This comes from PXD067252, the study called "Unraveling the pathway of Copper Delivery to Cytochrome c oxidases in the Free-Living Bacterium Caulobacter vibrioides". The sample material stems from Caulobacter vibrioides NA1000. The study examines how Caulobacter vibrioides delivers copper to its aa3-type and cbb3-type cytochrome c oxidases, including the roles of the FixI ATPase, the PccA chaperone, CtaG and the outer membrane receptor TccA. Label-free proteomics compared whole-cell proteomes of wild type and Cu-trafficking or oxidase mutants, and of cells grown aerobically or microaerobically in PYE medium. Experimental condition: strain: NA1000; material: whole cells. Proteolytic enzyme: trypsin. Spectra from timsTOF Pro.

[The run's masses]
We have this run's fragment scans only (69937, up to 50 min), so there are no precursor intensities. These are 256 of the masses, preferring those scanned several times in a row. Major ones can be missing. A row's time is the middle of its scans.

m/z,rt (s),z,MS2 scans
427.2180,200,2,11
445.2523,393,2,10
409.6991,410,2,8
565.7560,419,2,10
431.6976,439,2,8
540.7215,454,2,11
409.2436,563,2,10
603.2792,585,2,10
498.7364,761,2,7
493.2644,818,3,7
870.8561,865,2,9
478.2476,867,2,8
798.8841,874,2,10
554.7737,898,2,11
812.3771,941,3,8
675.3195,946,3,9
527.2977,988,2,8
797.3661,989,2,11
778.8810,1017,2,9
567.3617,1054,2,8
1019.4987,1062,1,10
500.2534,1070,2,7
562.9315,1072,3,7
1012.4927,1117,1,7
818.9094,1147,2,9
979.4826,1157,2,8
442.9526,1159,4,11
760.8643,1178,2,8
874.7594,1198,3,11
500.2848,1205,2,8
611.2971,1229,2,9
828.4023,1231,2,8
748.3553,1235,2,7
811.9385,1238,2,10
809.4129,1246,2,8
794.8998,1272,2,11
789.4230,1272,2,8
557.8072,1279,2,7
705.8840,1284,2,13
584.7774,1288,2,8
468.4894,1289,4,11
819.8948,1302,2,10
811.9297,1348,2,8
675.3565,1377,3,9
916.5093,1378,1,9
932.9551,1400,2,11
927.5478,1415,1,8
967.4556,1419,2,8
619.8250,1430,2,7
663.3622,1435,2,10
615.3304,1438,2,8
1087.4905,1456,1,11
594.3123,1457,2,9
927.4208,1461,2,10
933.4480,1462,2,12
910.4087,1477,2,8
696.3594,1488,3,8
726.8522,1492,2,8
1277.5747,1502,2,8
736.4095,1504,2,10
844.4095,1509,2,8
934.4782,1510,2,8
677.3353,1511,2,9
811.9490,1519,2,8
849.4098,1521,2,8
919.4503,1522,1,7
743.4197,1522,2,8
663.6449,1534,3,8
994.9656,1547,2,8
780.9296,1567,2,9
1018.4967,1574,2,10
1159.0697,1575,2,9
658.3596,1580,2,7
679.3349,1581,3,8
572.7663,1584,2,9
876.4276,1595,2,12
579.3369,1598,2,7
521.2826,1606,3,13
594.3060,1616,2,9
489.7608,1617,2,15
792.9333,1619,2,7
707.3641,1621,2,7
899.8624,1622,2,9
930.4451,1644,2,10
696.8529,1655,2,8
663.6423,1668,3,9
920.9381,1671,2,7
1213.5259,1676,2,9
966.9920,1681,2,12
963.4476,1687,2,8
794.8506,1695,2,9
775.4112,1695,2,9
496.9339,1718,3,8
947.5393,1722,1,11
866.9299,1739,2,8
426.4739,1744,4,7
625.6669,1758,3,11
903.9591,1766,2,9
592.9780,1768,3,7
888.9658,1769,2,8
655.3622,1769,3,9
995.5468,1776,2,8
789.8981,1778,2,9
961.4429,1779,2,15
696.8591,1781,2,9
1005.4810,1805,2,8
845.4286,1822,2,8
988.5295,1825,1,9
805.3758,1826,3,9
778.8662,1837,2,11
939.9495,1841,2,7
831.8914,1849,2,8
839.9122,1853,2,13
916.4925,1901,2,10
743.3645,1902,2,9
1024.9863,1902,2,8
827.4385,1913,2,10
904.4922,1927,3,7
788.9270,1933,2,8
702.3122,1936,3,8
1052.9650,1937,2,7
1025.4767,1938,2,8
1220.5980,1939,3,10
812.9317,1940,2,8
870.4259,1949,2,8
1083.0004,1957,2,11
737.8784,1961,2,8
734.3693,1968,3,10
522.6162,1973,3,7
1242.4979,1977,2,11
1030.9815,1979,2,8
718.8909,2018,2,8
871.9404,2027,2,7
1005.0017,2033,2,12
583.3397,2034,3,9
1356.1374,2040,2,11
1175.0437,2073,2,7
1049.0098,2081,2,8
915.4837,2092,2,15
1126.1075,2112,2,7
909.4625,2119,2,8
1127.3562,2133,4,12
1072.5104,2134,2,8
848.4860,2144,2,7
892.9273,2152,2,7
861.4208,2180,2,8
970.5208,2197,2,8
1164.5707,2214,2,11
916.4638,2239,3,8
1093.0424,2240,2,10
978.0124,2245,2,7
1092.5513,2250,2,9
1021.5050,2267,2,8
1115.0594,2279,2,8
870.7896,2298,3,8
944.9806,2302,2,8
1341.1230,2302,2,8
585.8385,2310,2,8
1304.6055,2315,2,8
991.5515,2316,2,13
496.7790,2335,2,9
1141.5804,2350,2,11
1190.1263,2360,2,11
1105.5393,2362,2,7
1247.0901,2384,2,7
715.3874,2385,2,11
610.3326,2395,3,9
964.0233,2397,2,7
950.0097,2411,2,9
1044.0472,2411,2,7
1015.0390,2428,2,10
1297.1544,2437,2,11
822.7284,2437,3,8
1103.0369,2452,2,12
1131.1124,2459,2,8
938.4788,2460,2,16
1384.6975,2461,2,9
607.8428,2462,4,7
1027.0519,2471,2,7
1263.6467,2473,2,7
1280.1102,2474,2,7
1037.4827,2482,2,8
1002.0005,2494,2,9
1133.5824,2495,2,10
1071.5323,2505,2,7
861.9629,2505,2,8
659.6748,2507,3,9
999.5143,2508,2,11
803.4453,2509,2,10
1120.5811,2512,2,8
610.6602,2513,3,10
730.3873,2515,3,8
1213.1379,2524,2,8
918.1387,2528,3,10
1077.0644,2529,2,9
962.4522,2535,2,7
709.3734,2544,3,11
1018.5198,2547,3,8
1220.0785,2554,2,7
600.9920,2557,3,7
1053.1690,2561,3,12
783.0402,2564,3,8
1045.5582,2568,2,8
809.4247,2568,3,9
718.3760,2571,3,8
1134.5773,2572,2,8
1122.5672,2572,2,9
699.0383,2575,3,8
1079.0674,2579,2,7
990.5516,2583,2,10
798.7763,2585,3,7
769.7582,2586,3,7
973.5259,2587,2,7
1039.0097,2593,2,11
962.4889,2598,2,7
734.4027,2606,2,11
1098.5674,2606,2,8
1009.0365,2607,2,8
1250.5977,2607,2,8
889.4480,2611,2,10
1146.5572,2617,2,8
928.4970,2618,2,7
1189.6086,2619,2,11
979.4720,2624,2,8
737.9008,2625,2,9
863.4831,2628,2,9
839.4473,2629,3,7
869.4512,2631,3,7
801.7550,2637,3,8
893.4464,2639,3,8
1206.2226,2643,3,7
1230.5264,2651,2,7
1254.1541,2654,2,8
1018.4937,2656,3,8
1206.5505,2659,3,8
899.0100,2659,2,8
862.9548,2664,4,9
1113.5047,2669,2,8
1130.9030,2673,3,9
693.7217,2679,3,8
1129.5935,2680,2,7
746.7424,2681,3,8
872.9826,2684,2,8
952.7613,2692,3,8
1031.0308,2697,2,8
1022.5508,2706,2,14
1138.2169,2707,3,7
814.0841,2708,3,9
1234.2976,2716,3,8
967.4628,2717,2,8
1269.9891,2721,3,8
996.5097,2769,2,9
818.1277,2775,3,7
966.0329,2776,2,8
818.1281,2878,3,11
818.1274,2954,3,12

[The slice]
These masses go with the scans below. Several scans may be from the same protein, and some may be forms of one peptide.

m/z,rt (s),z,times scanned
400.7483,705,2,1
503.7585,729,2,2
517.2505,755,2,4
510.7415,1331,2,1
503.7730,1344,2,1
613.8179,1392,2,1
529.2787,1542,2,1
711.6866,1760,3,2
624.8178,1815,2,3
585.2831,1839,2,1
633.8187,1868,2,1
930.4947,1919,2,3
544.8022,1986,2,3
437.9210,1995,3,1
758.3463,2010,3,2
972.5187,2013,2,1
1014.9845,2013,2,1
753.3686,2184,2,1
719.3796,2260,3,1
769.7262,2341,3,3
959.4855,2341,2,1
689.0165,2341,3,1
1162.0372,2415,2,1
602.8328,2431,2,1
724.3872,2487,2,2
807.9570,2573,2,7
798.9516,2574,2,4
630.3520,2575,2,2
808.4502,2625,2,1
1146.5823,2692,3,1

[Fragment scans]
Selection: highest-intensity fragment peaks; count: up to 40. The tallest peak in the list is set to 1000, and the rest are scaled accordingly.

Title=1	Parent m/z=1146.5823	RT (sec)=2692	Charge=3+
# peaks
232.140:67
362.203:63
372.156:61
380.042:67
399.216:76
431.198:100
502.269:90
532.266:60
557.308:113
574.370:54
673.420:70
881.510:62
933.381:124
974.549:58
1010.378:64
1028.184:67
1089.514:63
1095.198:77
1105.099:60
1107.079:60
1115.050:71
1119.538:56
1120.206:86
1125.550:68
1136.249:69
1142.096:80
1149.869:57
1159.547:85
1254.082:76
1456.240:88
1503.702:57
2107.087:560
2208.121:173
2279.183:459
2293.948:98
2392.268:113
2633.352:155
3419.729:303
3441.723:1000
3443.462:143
Peak labels: 232.140 y2, 557.308 y5, 2107.087 y21, 2208.121 y22, 2279.183 y23, 2392.268 y24, 431.198 b4, 933.381 b9, 1159.547 b11
Leading candidate: MGELVC(+57.02)DGALLATPAGSTAYNLSAHGPIIPIDGR
Estimated confidence: 0.90

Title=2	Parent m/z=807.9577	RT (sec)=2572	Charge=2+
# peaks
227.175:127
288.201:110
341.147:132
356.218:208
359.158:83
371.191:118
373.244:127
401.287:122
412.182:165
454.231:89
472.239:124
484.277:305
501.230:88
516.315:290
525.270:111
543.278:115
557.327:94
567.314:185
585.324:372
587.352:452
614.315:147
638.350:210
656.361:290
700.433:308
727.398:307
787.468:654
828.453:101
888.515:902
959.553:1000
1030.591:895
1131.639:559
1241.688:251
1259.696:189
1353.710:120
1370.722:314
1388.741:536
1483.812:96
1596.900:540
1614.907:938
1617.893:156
Peak labels: 288.201 y2, 401.287 y3, 516.315 y4, 587.352 y5, 700.433 y6, 787.468 y7, 888.515 y8, 959.553 y9, 1030.591 y10, 1131.639 y11, 1259.696 y12, 1388.741 y13, 227.175 b2, 356.218 b3, 484.277 b4, 585.324 b5, 656.361 b6, 727.398 b7, 828.453 b8, 1241.688 y12-H2O, 1370.722 y13-H2O, 1483.812 y14-H2O, 567.314 b5-H2O, 638.350 b6-H2O, 557.327 a5, 1614.907 prec, 341.147 EQT-H2O internal, 359.158 EQT internal, 371.191 IEQ internal, 472.239 IEQT internal
Leading candidate: IIEQTAATSLADILR
Estimated confidence: 0.99

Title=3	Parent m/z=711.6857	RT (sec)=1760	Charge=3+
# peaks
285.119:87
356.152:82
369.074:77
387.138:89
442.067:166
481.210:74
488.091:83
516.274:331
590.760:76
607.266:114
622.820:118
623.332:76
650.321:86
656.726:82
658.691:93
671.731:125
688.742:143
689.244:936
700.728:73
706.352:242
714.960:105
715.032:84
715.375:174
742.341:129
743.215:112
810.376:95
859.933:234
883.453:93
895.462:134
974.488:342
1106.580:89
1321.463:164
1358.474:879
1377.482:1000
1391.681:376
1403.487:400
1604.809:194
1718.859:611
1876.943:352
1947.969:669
Peak labels: 622.820 y12++, 1391.681 y13, 1604.809 y15, 1718.859 y16, 859.933 y16++, 895.462 y17++, 1876.943 y18, 1947.969 y19, 974.488 y19++, 742.341 b8
Leading candidate: GQASANNVFVDGVRDSGGQVR
Estimated confidence: 0.90

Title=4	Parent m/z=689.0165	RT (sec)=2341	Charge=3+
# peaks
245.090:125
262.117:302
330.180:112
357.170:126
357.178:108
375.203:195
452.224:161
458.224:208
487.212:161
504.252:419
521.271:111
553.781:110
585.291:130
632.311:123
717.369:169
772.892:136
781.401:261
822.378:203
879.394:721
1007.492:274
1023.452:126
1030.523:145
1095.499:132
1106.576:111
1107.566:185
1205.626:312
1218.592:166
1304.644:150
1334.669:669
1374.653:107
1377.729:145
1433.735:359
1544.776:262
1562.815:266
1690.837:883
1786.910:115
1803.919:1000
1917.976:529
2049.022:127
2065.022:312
Peak labels: 452.224 y4, 822.378 y8, 879.394 y9, 1007.492 y10, 553.781 y11++, 1205.626 y12, 1334.669 y13, 1433.735 y14, 717.369 y14++, 781.401 y15++, 1690.837 y16, 1803.919 y17, 1917.976 y18, 262.117 b2, 375.203 b3, 632.311 b5, 1544.776 y15-NH3, 772.892 y15-NH3++, 1786.910 y17-NH3, 245.090 b2-NH3, 487.212 b4-NH3, 2065.022 prec, 357.178 NLE internal
Leading candidate: FNLEQVEVVKGPDSAYGGR
Estimated confidence: 0.99

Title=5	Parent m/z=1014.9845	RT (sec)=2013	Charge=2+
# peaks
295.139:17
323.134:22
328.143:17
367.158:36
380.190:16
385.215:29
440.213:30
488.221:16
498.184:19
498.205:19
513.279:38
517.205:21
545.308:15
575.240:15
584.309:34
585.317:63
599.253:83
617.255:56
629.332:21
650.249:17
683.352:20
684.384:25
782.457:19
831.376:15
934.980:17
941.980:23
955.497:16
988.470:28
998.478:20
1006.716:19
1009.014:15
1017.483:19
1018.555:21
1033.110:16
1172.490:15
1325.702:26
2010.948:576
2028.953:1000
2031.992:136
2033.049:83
Peak labels: 385.215 y3, 513.279 y4, 584.309 y5, 782.457 y7, 328.143 b3, 617.255 b6, 367.158 b4-H2O, 498.205 b5-H2O, 599.253 b6-H2O, 1172.490 b11-H2O
Leading candidate: EPTGMTSEELDGVVAQTHK
Estimated confidence: 0.90

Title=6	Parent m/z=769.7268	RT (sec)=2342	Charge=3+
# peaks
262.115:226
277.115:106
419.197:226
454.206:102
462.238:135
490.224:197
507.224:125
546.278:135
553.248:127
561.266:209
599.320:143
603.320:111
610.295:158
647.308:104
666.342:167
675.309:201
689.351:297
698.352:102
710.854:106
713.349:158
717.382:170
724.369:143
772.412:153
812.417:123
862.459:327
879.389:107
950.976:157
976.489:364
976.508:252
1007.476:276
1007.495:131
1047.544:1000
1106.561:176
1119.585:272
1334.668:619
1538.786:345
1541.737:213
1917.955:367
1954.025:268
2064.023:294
Relative to scan 4, this peptide measures about 242.13 Da heavier. The peaks in common include that scan's y9, y10, y13, y14++ and y18.
Peak labels: 610.295 y6, 879.389 y9, 1007.495 y10, 1106.561 y11, 603.320 y12++, 1334.668 y13, 717.382 y14++, 1917.955 y18, 772.412 y15-H2O++, 950.976 y18-NH3++, 599.320 b5-H2O
Leading candidate: EIFNLEQVEVVKGPDSAYGGR
Estimated confidence: 0.90

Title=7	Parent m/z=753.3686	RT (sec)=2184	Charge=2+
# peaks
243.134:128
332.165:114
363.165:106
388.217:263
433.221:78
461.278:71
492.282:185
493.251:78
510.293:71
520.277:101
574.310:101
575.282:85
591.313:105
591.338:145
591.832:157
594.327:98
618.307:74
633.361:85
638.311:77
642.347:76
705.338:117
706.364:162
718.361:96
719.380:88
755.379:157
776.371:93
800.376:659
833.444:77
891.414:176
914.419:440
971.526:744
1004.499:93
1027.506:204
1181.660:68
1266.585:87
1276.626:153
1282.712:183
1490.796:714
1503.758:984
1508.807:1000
Peak labels: 388.217 y4, 800.376 y8, 914.419 y9, 1027.506 y10, 638.311 y12++, 332.165 b3, 706.364 b6, 574.310 b5-H2O
Leading candidate: VMTFLNPEADPSGK
Estimated confidence: 0.90

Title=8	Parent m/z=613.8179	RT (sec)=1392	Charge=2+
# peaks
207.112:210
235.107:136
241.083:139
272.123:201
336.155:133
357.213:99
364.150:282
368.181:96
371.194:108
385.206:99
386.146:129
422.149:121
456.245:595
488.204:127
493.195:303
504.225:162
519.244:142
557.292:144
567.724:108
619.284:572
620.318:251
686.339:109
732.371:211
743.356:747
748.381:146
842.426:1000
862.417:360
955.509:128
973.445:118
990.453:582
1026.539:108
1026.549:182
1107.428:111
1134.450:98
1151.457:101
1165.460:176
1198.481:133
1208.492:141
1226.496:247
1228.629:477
Peak labels: 456.245 y4, 557.292 y5, 686.339 y6, 743.356 y7, 842.426 y8, 955.509 y9, 1026.549 y10, 272.123 b3, 385.206 b4, 357.213 a4
Leading candidate: AEAIVGETPPKD
Estimated confidence: 0.99

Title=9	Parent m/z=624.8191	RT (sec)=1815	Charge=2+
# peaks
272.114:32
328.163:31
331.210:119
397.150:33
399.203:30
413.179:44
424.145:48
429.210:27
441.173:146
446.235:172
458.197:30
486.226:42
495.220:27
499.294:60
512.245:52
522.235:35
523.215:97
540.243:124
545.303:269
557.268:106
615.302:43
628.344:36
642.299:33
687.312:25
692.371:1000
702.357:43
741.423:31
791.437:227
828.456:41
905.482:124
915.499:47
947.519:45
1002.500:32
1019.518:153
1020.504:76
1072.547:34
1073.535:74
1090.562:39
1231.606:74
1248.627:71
Peak labels: 331.210 y3, 446.235 y4, 545.303 y5, 692.371 y6, 791.437 y7, 905.482 y8, 1019.518 y9, 1090.562 y10, 458.197 b5, 557.268 b6, 429.210 y4-NH3, 1002.500 y9-NH3, 1072.547 y10-H2O, 1073.535 y10-NH3, 441.173 b5-NH3, 540.243 b6-NH3, 687.312 b7-NH3, 1248.627 prec, 328.163 NNV internal
Leading candidate: ASANNVFVDGVR
Estimated confidence: 0.99

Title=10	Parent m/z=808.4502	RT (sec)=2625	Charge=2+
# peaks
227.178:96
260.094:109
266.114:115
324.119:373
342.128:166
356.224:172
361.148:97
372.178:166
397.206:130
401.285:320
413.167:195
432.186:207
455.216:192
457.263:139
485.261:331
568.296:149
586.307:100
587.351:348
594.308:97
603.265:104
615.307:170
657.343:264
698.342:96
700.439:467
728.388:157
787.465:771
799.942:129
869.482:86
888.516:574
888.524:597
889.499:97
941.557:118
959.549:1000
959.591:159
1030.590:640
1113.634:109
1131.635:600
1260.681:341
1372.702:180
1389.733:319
Compared with scan 2, this peptide measures about 0.98 Da heavier. Shared peaks include scan 2's y3, y5, y6, y7, y8, y9, y10 and y11. Shifted by that mass: scan 2's b4 to 485.261, b5 to 586.307, b6 to 657.343, b7 to 728.388, y12 to 1260.681.
Peak labels: 401.285 y3, 587.351 y5, 700.439 y6, 787.465 y7, 888.516 y8, 959.549 y9, 1030.590 y10, 1131.635 y11, 1260.681 y12, 1389.733 y13, 227.178 b2, 356.224 b3, 485.261 b4, 586.307 b5, 657.343 b6, 728.388 b7, 941.557 y9-H2O, 1113.634 y11-H2O, 1372.702 y13-NH3, 568.296 b5-H2O, 457.263 a4, 799.942 prec-NH3++, 372.178 IEQ(+0.98) internal
Leading candidate: IIEQ(+0.98)TAATSLADILR
Estimated confidence: 0.99

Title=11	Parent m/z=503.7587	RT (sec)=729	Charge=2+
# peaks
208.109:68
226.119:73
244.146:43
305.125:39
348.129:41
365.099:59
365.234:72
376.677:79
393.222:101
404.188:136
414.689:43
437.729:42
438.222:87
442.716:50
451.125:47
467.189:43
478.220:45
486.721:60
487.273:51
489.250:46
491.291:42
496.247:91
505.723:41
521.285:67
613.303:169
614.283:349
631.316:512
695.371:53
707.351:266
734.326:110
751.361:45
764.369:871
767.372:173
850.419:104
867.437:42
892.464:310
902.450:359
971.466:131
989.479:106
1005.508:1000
Peak labels: 393.222 y3, 521.285 y4, 707.351 y6, 764.369 y7, 892.464 y8, 614.283 b6, 437.729 y8-H2O++, 438.222 y8-NH3++, 226.119 b2-NH3
Leading candidate: NKGGEQAFR
Estimated confidence: 0.99

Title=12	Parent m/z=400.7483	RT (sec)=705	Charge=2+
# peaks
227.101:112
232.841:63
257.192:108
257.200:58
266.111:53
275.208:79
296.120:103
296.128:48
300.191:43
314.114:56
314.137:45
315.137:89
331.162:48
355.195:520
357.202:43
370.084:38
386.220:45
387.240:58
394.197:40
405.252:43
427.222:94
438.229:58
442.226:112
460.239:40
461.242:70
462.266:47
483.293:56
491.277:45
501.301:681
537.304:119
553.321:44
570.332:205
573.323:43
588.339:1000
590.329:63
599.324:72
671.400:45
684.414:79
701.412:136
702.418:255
Peak labels: 275.208 y2, 501.301 y4, 588.339 y5, 701.412 y6, 300.191 b3, 483.293 y4-H2O, 570.332 y5-H2O, 227.101 PE internal, 314.137 SPE internal, 355.195 PEK internal, 442.226 SPEK internal
Leading candidate: VLSPEKK
Estimated confidence: 0.98

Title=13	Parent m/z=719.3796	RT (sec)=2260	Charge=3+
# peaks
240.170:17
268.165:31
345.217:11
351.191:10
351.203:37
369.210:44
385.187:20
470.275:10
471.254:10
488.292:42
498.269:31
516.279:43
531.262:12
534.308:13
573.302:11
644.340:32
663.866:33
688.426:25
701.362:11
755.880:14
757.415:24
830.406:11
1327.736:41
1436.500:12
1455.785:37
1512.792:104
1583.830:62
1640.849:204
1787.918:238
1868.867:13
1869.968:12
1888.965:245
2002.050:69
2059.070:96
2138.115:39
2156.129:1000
Peak labels: 688.426 y5, 663.866 y12++, 1512.792 y14, 1583.830 y15, 1640.849 y16, 1787.918 y17, 1888.965 y18, 2002.050 y19, 2059.070 y20, 268.165 b3, 369.210 b4, 516.279 b5, 573.302 b6, 644.340 b7, 701.362 b8, 830.406 b9, 534.308 y9-NH3++, 351.203 b4-H2O, 498.269 b5-H2O, 240.170 a3, 2156.129 prec
Leading candidate: PGITFGAGEGGQPLADRPFIR
Estimated confidence: 0.99

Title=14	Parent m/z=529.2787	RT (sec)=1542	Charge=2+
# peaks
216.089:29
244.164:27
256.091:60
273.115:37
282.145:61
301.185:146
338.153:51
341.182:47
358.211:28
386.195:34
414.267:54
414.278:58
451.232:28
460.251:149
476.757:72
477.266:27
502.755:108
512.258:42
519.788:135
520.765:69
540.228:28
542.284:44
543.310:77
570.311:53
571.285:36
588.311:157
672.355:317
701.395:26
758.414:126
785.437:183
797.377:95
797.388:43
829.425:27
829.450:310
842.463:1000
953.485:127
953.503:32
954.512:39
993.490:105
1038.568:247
Peak labels: 244.164 y2, 301.185 y3, 414.267 y4, 543.310 y5, 672.355 y6, 785.437 y7, 842.463 y8, 273.115 b3, 386.195 b4, 953.485 y9-NH3, 476.757 y9-H2O++, 256.091 b3-NH3, 520.765 prec-NH3++
Leading candidate: SQGLEELGPK
Estimated confidence: 0.99

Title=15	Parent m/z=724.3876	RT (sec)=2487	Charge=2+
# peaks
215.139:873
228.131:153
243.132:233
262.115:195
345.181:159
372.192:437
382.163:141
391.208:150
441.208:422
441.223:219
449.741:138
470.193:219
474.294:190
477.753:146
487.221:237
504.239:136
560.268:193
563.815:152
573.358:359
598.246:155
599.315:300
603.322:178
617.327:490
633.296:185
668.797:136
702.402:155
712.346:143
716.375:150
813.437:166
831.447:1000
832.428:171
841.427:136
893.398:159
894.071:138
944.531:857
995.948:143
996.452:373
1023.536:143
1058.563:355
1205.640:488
Peak labels: 474.294 y4, 573.358 y5, 702.402 y6, 831.447 y7, 944.531 y8, 1058.563 y9, 1205.640 y10, 603.322 y10++, 243.132 b2, 504.239 b4, 617.327 b5, 813.437 y7-H2O, 372.192 b3-H2O, 487.221 b4-NH3, 599.315 b5-H2O, 215.139 a2
Leading candidate: EIFNLEQ(+0.98)VEVVK
Estimated confidence: 0.99

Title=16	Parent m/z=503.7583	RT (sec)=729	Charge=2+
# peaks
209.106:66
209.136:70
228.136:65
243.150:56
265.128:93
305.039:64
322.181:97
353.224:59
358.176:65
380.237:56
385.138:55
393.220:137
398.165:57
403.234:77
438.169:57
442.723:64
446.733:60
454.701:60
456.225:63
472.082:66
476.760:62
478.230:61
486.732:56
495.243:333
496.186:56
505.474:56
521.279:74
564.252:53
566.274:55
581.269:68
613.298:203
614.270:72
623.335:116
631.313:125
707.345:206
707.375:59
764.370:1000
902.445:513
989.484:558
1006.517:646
The same precursor as scan 11 and at about the same time. Recurring here: scan 11's y3, y4, y6 and y7.
Peak labels: 322.181 y2, 393.220 y3, 521.279 y4, 707.345 y6, 764.370 y7, 446.733 y8++, 243.150 b2, 495.243 prec-NH3++
Leading candidate: NKGGEQAFR
Estimated confidence: 0.99

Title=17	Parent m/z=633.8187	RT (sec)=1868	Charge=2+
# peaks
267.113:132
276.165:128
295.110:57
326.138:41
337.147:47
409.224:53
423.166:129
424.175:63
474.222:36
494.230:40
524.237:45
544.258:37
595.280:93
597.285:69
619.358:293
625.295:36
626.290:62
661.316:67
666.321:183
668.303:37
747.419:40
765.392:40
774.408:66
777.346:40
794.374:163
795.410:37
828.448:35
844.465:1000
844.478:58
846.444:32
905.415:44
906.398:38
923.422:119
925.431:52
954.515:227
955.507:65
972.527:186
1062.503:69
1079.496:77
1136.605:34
Peak labels: 276.165 y2, 619.358 y5, 747.419 y6, 844.465 y7, 972.527 y8, 295.110 b2, 423.166 b3, 954.515 y8-H2O, 955.507 y8-NH3, 267.113 a2, 625.295 prec-NH3++
Leading candidate: MYQPQPFVTR
Estimated confidence: 0.99

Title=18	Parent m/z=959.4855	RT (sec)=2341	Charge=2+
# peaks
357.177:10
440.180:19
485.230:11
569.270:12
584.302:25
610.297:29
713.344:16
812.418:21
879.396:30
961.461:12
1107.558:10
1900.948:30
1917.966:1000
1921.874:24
Peak labels: 610.297 y6, 879.396 y9, 357.177 b3, 485.230 b4, 584.302 b5, 713.344 b6, 812.418 b7, 1917.966 prec
Leading candidate: NLEQVEVVKGPDSAYGGR
Estimated confidence: 0.90

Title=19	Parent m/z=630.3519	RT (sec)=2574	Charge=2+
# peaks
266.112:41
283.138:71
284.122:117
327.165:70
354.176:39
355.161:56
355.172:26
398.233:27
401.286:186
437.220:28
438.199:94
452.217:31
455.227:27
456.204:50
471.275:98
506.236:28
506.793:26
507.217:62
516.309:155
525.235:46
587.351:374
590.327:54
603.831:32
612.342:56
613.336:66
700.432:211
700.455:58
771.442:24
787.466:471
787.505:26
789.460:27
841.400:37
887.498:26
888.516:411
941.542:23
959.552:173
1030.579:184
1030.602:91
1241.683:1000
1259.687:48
Against scan 2, this peptide measures about 355.21 Da lighter. Shared peaks include that scan's y3, y4, y5, y6, y7, y8, y9 and y10.
Peak labels: 401.286 y3, 516.309 y4, 587.351 y5, 700.432 y6, 787.466 y7, 888.516 y8, 959.552 y9, 1030.579 y10, 941.542 y9-H2O, 471.275 y9-H2O++, 506.793 y10-H2O++, 283.138 b3-H2O, 284.122 b3-NH3, 354.176 b4-H2O, 355.161 b4-NH3, 455.227 b5-H2O, 456.204 b5-NH3, 841.400 b9-H2O, 1259.687 prec
Leading candidate: QTAATSLADILR
Estimated confidence: 0.99

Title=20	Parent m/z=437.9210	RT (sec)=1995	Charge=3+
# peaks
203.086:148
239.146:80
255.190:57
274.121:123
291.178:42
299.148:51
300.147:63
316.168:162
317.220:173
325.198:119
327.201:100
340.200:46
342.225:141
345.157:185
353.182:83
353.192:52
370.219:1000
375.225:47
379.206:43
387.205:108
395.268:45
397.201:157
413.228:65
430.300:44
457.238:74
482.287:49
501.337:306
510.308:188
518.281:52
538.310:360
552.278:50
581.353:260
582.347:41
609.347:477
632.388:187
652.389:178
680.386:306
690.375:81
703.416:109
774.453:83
Peak labels: 317.220 y3, 430.300 y4, 501.337 y5, 632.388 y6, 703.416 y7, 774.453 y8, 370.219 b3, 538.310 b5, 609.347 b6, 680.386 b7, 239.146 b2-NH3, 353.192 b3-NH3, 342.225 a3, 581.353 a6, 652.389 a7, 203.086 AM internal, 274.121 AAM internal, 316.168 MAL internal, 345.157 AAAM internal, 387.205 AMAL internal
Leading candidate: VRNPAAAMALIGK
Estimated confidence: 0.99

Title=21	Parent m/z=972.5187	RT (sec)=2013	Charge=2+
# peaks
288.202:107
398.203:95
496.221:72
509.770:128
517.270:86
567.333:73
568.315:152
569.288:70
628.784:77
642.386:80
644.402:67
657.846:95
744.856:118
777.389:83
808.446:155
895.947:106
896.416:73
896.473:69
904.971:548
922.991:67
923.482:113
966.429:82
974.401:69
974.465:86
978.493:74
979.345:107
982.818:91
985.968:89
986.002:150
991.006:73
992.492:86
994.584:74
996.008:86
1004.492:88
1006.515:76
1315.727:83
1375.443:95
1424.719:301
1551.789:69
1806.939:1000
Peak labels: 288.202 y2, 642.386 y5, 922.991 y17++, 808.446 b8
Leading candidate: VPVGPATWPQGPDKPEIR
Estimated confidence: 0.60

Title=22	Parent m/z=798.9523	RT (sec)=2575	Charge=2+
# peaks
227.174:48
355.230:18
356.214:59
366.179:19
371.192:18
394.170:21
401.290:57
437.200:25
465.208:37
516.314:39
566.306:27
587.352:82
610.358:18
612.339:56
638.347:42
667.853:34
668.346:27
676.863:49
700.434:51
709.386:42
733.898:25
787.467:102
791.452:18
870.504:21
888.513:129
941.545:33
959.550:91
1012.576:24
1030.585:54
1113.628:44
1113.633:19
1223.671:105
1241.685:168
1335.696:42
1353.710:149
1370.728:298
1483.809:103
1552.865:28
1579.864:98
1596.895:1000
Peak labels: none made
Leading candidate: no confident match

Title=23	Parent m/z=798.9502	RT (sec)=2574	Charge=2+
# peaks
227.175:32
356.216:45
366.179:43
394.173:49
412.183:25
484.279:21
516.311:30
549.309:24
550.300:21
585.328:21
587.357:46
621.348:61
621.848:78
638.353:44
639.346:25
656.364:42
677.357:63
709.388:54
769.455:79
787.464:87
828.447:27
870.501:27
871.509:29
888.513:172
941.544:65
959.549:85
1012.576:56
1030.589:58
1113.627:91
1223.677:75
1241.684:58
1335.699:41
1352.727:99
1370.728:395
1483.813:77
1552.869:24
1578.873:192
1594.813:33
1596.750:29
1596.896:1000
Against scan 2, this peptide measures about 18.02 Da lighter. The peaks in common include scan 2's b3, b4, y4, y5, y7, y8, y9 and y10. Shifted by that mass: scan 2's b6 to 638.353, b7 to 709.388, y11 to 1113.627, y12 to 1241.684, y13 to 1370.728.
Peak labels: 516.311 y4, 587.357 y5, 787.464 y7, 888.513 y8, 959.549 y9, 1030.589 y10, 1113.627 y11, 1241.684 y12, 621.348 y12++, 1370.728 y13, 1483.813 y14, 227.175 b2, 356.216 b3, 484.279 b4, 638.353 b6, 709.388 b7, 769.455 y7-H2O, 870.501 y8-H2O, 941.544 y9-H2O, 1012.576 y10-H2O, 1223.677 y12-H2O, 1352.727 y13-H2O, 677.357 y13-NH3++, 549.309 b5-H2O, 1596.896 prec, 412.183 EQT(-18.01)A internal, 621.848 y12++ isotope, 871.509 y8-H2O isotope
Leading candidate: IIEQT(-18.01)AATSLADILR
Estimated confidence: 0.85

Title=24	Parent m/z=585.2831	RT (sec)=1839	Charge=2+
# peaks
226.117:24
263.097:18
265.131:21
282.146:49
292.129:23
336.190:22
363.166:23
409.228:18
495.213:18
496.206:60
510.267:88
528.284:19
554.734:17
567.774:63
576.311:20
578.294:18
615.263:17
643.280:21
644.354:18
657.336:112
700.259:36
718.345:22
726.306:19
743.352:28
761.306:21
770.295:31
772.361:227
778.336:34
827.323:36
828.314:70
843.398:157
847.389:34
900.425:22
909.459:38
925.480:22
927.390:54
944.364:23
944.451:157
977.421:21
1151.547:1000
Peak labels: 510.267 y4, 657.336 y5, 772.361 y6, 843.398 y7, 944.451 y8, 226.117 b2, 496.206 b5-NH3
Leading candidate: QPTADFTYAR
Estimated confidence: 0.99

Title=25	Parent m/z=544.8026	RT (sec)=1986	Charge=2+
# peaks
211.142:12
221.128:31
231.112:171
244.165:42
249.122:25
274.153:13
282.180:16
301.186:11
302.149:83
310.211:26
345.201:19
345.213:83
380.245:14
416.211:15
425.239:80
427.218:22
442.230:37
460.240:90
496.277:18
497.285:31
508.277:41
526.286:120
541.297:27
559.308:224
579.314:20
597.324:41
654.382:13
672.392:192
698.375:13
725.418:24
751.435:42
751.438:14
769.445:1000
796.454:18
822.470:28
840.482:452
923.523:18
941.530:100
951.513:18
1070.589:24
Peak labels: 244.165 y2, 345.213 y3, 460.240 y4, 559.308 y5, 672.392 y6, 769.445 y7, 840.482 y8, 941.530 y9, 249.122 b2, 442.230 y4-H2O, 541.297 y5-H2O, 654.382 y6-H2O, 751.435 y7-H2O, 822.470 y8-H2O, 923.523 y9-H2O, 231.112 b2-H2O, 302.149 b3-H2O, 221.128 a2, 211.142 PL internal, 282.180 APL internal, 310.211 PLV internal, 425.239 PLVD internal, 526.286 PLVDT internal
Leading candidate: FTAPLVDTPK
Estimated confidence: 0.99

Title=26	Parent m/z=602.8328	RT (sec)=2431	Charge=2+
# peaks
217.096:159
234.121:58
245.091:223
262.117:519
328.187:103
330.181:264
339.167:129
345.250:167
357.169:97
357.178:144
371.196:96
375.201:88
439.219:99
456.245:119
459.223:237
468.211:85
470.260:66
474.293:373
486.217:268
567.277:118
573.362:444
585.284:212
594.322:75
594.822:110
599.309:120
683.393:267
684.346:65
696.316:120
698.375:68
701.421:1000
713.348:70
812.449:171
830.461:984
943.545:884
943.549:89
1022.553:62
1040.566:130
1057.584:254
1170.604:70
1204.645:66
Relative to scan 4, this peptide measures about 860.38 Da lighter. The peaks in common include scan 4's b2 and b3. Moved by the same mass: scan 4's y12 to 345.250 (y3 here), y13 to 474.293 (y4 here), y14 to 573.362 (y5 here), y16 to 830.461 (y7 here), y17 to 943.545 (y8 here).
Peak labels: 345.250 y3, 474.293 y4, 573.362 y5, 701.421 y6, 830.461 y7, 943.545 y8, 1057.584 y9, 262.117 b2, 375.201 b3, 812.449 y7-H2O, 1040.566 y9-NH3, 245.091 b2-NH3, 713.348 b6-H2O, 234.121 a2, 594.322 prec-NH3++, 328.187 VEV internal, 339.167 NLE-H2O internal, 357.178 NLE internal, 456.245 QVEV internal, 470.260 LEQV internal, 486.217 EQVE internal
Leading candidate: FNLEQVEVVK
Estimated confidence: 0.99

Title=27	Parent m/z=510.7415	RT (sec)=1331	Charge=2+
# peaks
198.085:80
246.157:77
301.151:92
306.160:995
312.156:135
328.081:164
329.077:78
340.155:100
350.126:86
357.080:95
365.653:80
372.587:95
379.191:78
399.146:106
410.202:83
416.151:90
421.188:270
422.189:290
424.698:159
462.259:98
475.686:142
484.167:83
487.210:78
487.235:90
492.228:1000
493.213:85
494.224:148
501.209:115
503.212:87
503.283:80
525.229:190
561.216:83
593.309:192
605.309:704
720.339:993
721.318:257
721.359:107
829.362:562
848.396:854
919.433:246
Peak labels: 306.160 y2, 421.188 y3, 492.228 y4, 605.309 y5, 720.339 y6, 848.396 y7, 424.698 y7++, 919.433 y8, 301.151 b3
Leading candidate: TAQDIADMR
Estimated confidence: 0.99

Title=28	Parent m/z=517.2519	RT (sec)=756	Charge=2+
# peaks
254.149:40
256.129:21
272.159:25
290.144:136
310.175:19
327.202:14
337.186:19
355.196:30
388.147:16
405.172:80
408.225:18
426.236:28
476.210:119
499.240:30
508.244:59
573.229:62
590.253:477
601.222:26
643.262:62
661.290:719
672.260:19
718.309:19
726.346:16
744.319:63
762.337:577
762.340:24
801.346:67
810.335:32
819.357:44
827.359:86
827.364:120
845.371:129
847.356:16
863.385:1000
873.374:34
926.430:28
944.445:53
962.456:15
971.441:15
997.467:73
Peak labels: 290.144 y2, 405.172 y3, 476.210 y4, 590.253 y5, 661.290 y6, 762.337 y7, 863.385 y8, 962.456 y9, 272.159 b3, 388.147 y3-NH3, 573.229 y5-NH3, 744.319 y7-H2O, 845.371 y8-H2O, 944.445 y9-H2O, 254.149 b3-H2O, 355.196 b4-H2O, 426.236 b5-H2O, 726.346 b8-H2O, 508.244 prec-H2O++
Leading candidate: AVTTANADDR
Estimated confidence: 0.99

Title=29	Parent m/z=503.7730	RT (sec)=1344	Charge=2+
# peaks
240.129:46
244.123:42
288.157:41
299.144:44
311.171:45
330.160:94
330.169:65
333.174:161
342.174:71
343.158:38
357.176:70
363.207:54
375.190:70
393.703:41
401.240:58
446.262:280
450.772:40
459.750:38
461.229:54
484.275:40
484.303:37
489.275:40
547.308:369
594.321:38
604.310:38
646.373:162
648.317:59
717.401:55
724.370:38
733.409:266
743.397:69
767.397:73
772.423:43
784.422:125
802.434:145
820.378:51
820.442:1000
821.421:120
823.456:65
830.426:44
Peak labels: 333.174 y3, 446.262 y4, 547.308 y5, 646.373 y6, 733.409 y7, 820.442 y8, 802.434 y8-H2O, 343.158 b4-H2O, 288.157 SVT internal, 375.190 SSVT internal, 401.240 SVTI internal
Leading candidate: SVSSVTIDAK
Estimated confidence: 0.99

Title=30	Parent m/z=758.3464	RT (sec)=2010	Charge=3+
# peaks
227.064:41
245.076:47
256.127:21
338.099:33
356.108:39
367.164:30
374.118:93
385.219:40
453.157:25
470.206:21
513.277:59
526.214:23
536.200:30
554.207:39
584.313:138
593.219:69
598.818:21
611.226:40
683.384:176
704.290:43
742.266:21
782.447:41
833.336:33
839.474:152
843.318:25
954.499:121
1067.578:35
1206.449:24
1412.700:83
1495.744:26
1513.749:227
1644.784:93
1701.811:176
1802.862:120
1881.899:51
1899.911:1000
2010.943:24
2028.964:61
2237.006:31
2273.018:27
Against scan 5, this peptide measures about 244.06 Da heavier. Shared peaks include that scan's y3, y4, y5 and y7.
Peak labels: 385.219 y3, 513.277 y4, 584.313 y5, 683.384 y6, 782.447 y7, 839.474 y8, 954.499 y9, 1067.578 y10, 598.818 y11++, 1412.700 y13, 1513.749 y14, 1644.784 y15, 1701.811 y16, 1802.862 y17, 1899.911 y18, 2028.964 y19, 245.076 b2, 374.118 b3, 1206.449 b11, 1495.744 y14-H2O, 1881.899 y18-H2O, 2010.943 y19-H2O, 227.064 b2-H2O, 356.108 b3-H2O, 453.157 b4-H2O, 554.207 b5-H2O, 611.226 b6-H2O, 742.266 b7-H2O, 843.318 b8-H2O, 2273.018 prec, 256.127 PTG internal
Leading candidate: EDEPTGMTSEELDGVVAQTHK
Estimated confidence: 0.99

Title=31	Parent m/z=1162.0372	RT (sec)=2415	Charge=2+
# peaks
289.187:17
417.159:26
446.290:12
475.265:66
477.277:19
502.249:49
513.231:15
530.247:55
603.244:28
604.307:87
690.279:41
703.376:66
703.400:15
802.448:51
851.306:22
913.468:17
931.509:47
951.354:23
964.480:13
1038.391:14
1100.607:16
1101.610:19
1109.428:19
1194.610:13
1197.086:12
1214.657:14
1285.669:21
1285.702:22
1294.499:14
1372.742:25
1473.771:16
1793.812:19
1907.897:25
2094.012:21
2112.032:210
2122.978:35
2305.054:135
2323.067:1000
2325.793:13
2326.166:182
Peak labels: 289.187 y3, 475.265 y4, 604.307 y5, 703.376 y6, 802.448 y7, 1100.607 y10, 1214.657 y11, 1285.702 y12, 1372.742 y13, 1473.771 y14, 1793.812 y16, 2122.978 y19, 417.159 b4, 530.247 b5, 690.279 b6, 951.354 b8, 1038.391 b9, 1109.428 b10, 1294.499 b12, 913.468 y8-NH3, 502.249 a5, 2323.067 prec, 1101.610 y10 isotope
Leading candidate: AETDIC(+57.02)C(+57.02)TSANAVQVVEWAAK
Estimated confidence: 0.99

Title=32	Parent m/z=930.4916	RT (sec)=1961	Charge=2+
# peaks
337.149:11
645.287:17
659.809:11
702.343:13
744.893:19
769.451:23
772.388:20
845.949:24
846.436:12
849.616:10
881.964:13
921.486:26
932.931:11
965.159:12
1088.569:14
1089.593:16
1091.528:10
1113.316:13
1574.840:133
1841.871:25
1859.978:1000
Peak labels: 769.451 y7, 1574.840 y15, 772.388 b8, 1091.528 b11, 921.486 prec-H2O++, 1859.978 prec
Leading candidate: VADPSSSKFTAPLVDTPK
Estimated confidence: 0.60

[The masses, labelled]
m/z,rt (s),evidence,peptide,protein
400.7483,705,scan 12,VLSPEKK,nadA
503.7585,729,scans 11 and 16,NKGGEQAFR,Lysophospholipid acyltransferase (A0A0H3C491)
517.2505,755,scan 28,AVTTANADDR,TonB-dependent receptor (A0A0H3C5S7)
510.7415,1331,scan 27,TAQDIADMR,nadA
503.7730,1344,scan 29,SVSSVTIDAK,TonB-dependent receptor (A0A0H3C5S7)
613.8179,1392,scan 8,AEAIVGETPPKD,Lysophospholipid acyltransferase (A0A0H3C491)
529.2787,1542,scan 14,SQGLEELGPK,DUF72 domain-containing protein (A0A0H3CBQ6)
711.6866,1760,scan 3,GQASANNVFVDGVRDSGGQVR,TonB-dependent receptor (A0A0H3C5S7)
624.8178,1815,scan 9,ASANNVFVDGVR,TonB-dependent receptor (A0A0H3C5S7)
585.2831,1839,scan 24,QPTADFTYAR,DUF72 domain-containing protein (A0A0H3CBQ6)
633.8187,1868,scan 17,MYQPQPFVTR,nadK
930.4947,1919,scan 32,VADPSSSKFTAPLVDTPK (uncertain),"TonB-dependent receptor (A0A0H3C5S7), if the peptide is right"
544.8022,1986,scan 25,FTAPLVDTPK,TonB-dependent receptor (A0A0H3C5S7)
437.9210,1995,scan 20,VRNPAAAMALIGK,DUF72 domain-containing protein (A0A0H3CBQ6)
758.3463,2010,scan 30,EDEPTGMTSEELDGVVAQTHK,DUF72 domain-containing protein (A0A0H3CBQ6)
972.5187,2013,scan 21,VPVGPATWPQGPDKPEIR (uncertain),"Lysophospholipid acyltransferase (A0A0H3C491), if the peptide is right"
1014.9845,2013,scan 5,EPTGMTSEELDGVVAQTHK,DUF72 domain-containing protein (A0A0H3CBQ6)
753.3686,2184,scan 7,VMTFLNPEADPSGK,rodA
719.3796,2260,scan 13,PGITFGAGEGGQPLADRPFIR,TonB-dependent receptor (A0A0H3C5S7)
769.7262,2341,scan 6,EIFNLEQVEVVKGPDSAYGGR,TonB-dependent receptor (A0A0H3C5S7)
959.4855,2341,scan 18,NLEQVEVVKGPDSAYGGR,TonB-dependent receptor (A0A0H3C5S7)
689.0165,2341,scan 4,FNLEQVEVVKGPDSAYGGR,TonB-dependent receptor (A0A0H3C5S7)
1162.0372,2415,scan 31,AETDIC(+57.02)C(+57.02)TSANAVQVVEWAAK,nadA
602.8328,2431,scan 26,FNLEQVEVVK,TonB-dependent receptor (A0A0H3C5S7)
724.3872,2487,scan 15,EIFNLEQ(+0.98)VEVVK,TonB-dependent receptor (A0A0H3C5S7)
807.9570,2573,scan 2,IIEQTAATSLADILR,TonB-dependent receptor (A0A0H3C5S7)
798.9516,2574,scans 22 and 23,IIEQT(-18.01)AATSLADILR,TonB-dependent receptor (A0A0H3C5S7)
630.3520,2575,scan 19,QTAATSLADILR,TonB-dependent receptor (A0A0H3C5S7)
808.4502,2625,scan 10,IIEQ(+0.98)TAATSLADILR,TonB-dependent receptor (A0A0H3C5S7)
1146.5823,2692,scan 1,MGELVC(+57.02)DGALLATPAGSTAYNLSAHGPIIPIDGR,nadK

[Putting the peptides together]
- Scans 1 and 17: 2 peptides of NAD kinase (nadK, P58056). These scans cover residues 1-10 and 143-176 of its 260 residues.
- Scans 2, 3, 4, 6, 9, 10, 13, 15, 18, 19, 23, 25, 26, 28 and 29: 13 peptides of TonB-dependent receptor (CCNA_00028, A0A0H3C5S7). These scans cover residues 44-63, 73-82, 91-105 and 108-170 of its 773 residues. Scan 32 may belong here too.
- Scans 5, 14, 20, 24 and 30: 5 peptides of DUF72 domain-containing protein (CCNA_03207, A0A0H3CBQ6). These scans cover residues 121-130, 208-217, 223-243 and 260-272 of its 275 residues.
- Scans 8, 11 and 16: 2 peptides of Lysophospholipid acyltransferase (CCNA_00306, A0A0H3C491). These scans cover residues 115-123 and 226-237 of its 237 residues. Scan 21 may belong here too.
- Scans 12, 27 and 31: 3 peptides of Quinolinate synthase (nadA, B8H2F3). These scans cover residues 111-117, 162-182 and 223-231 of its 367 residues.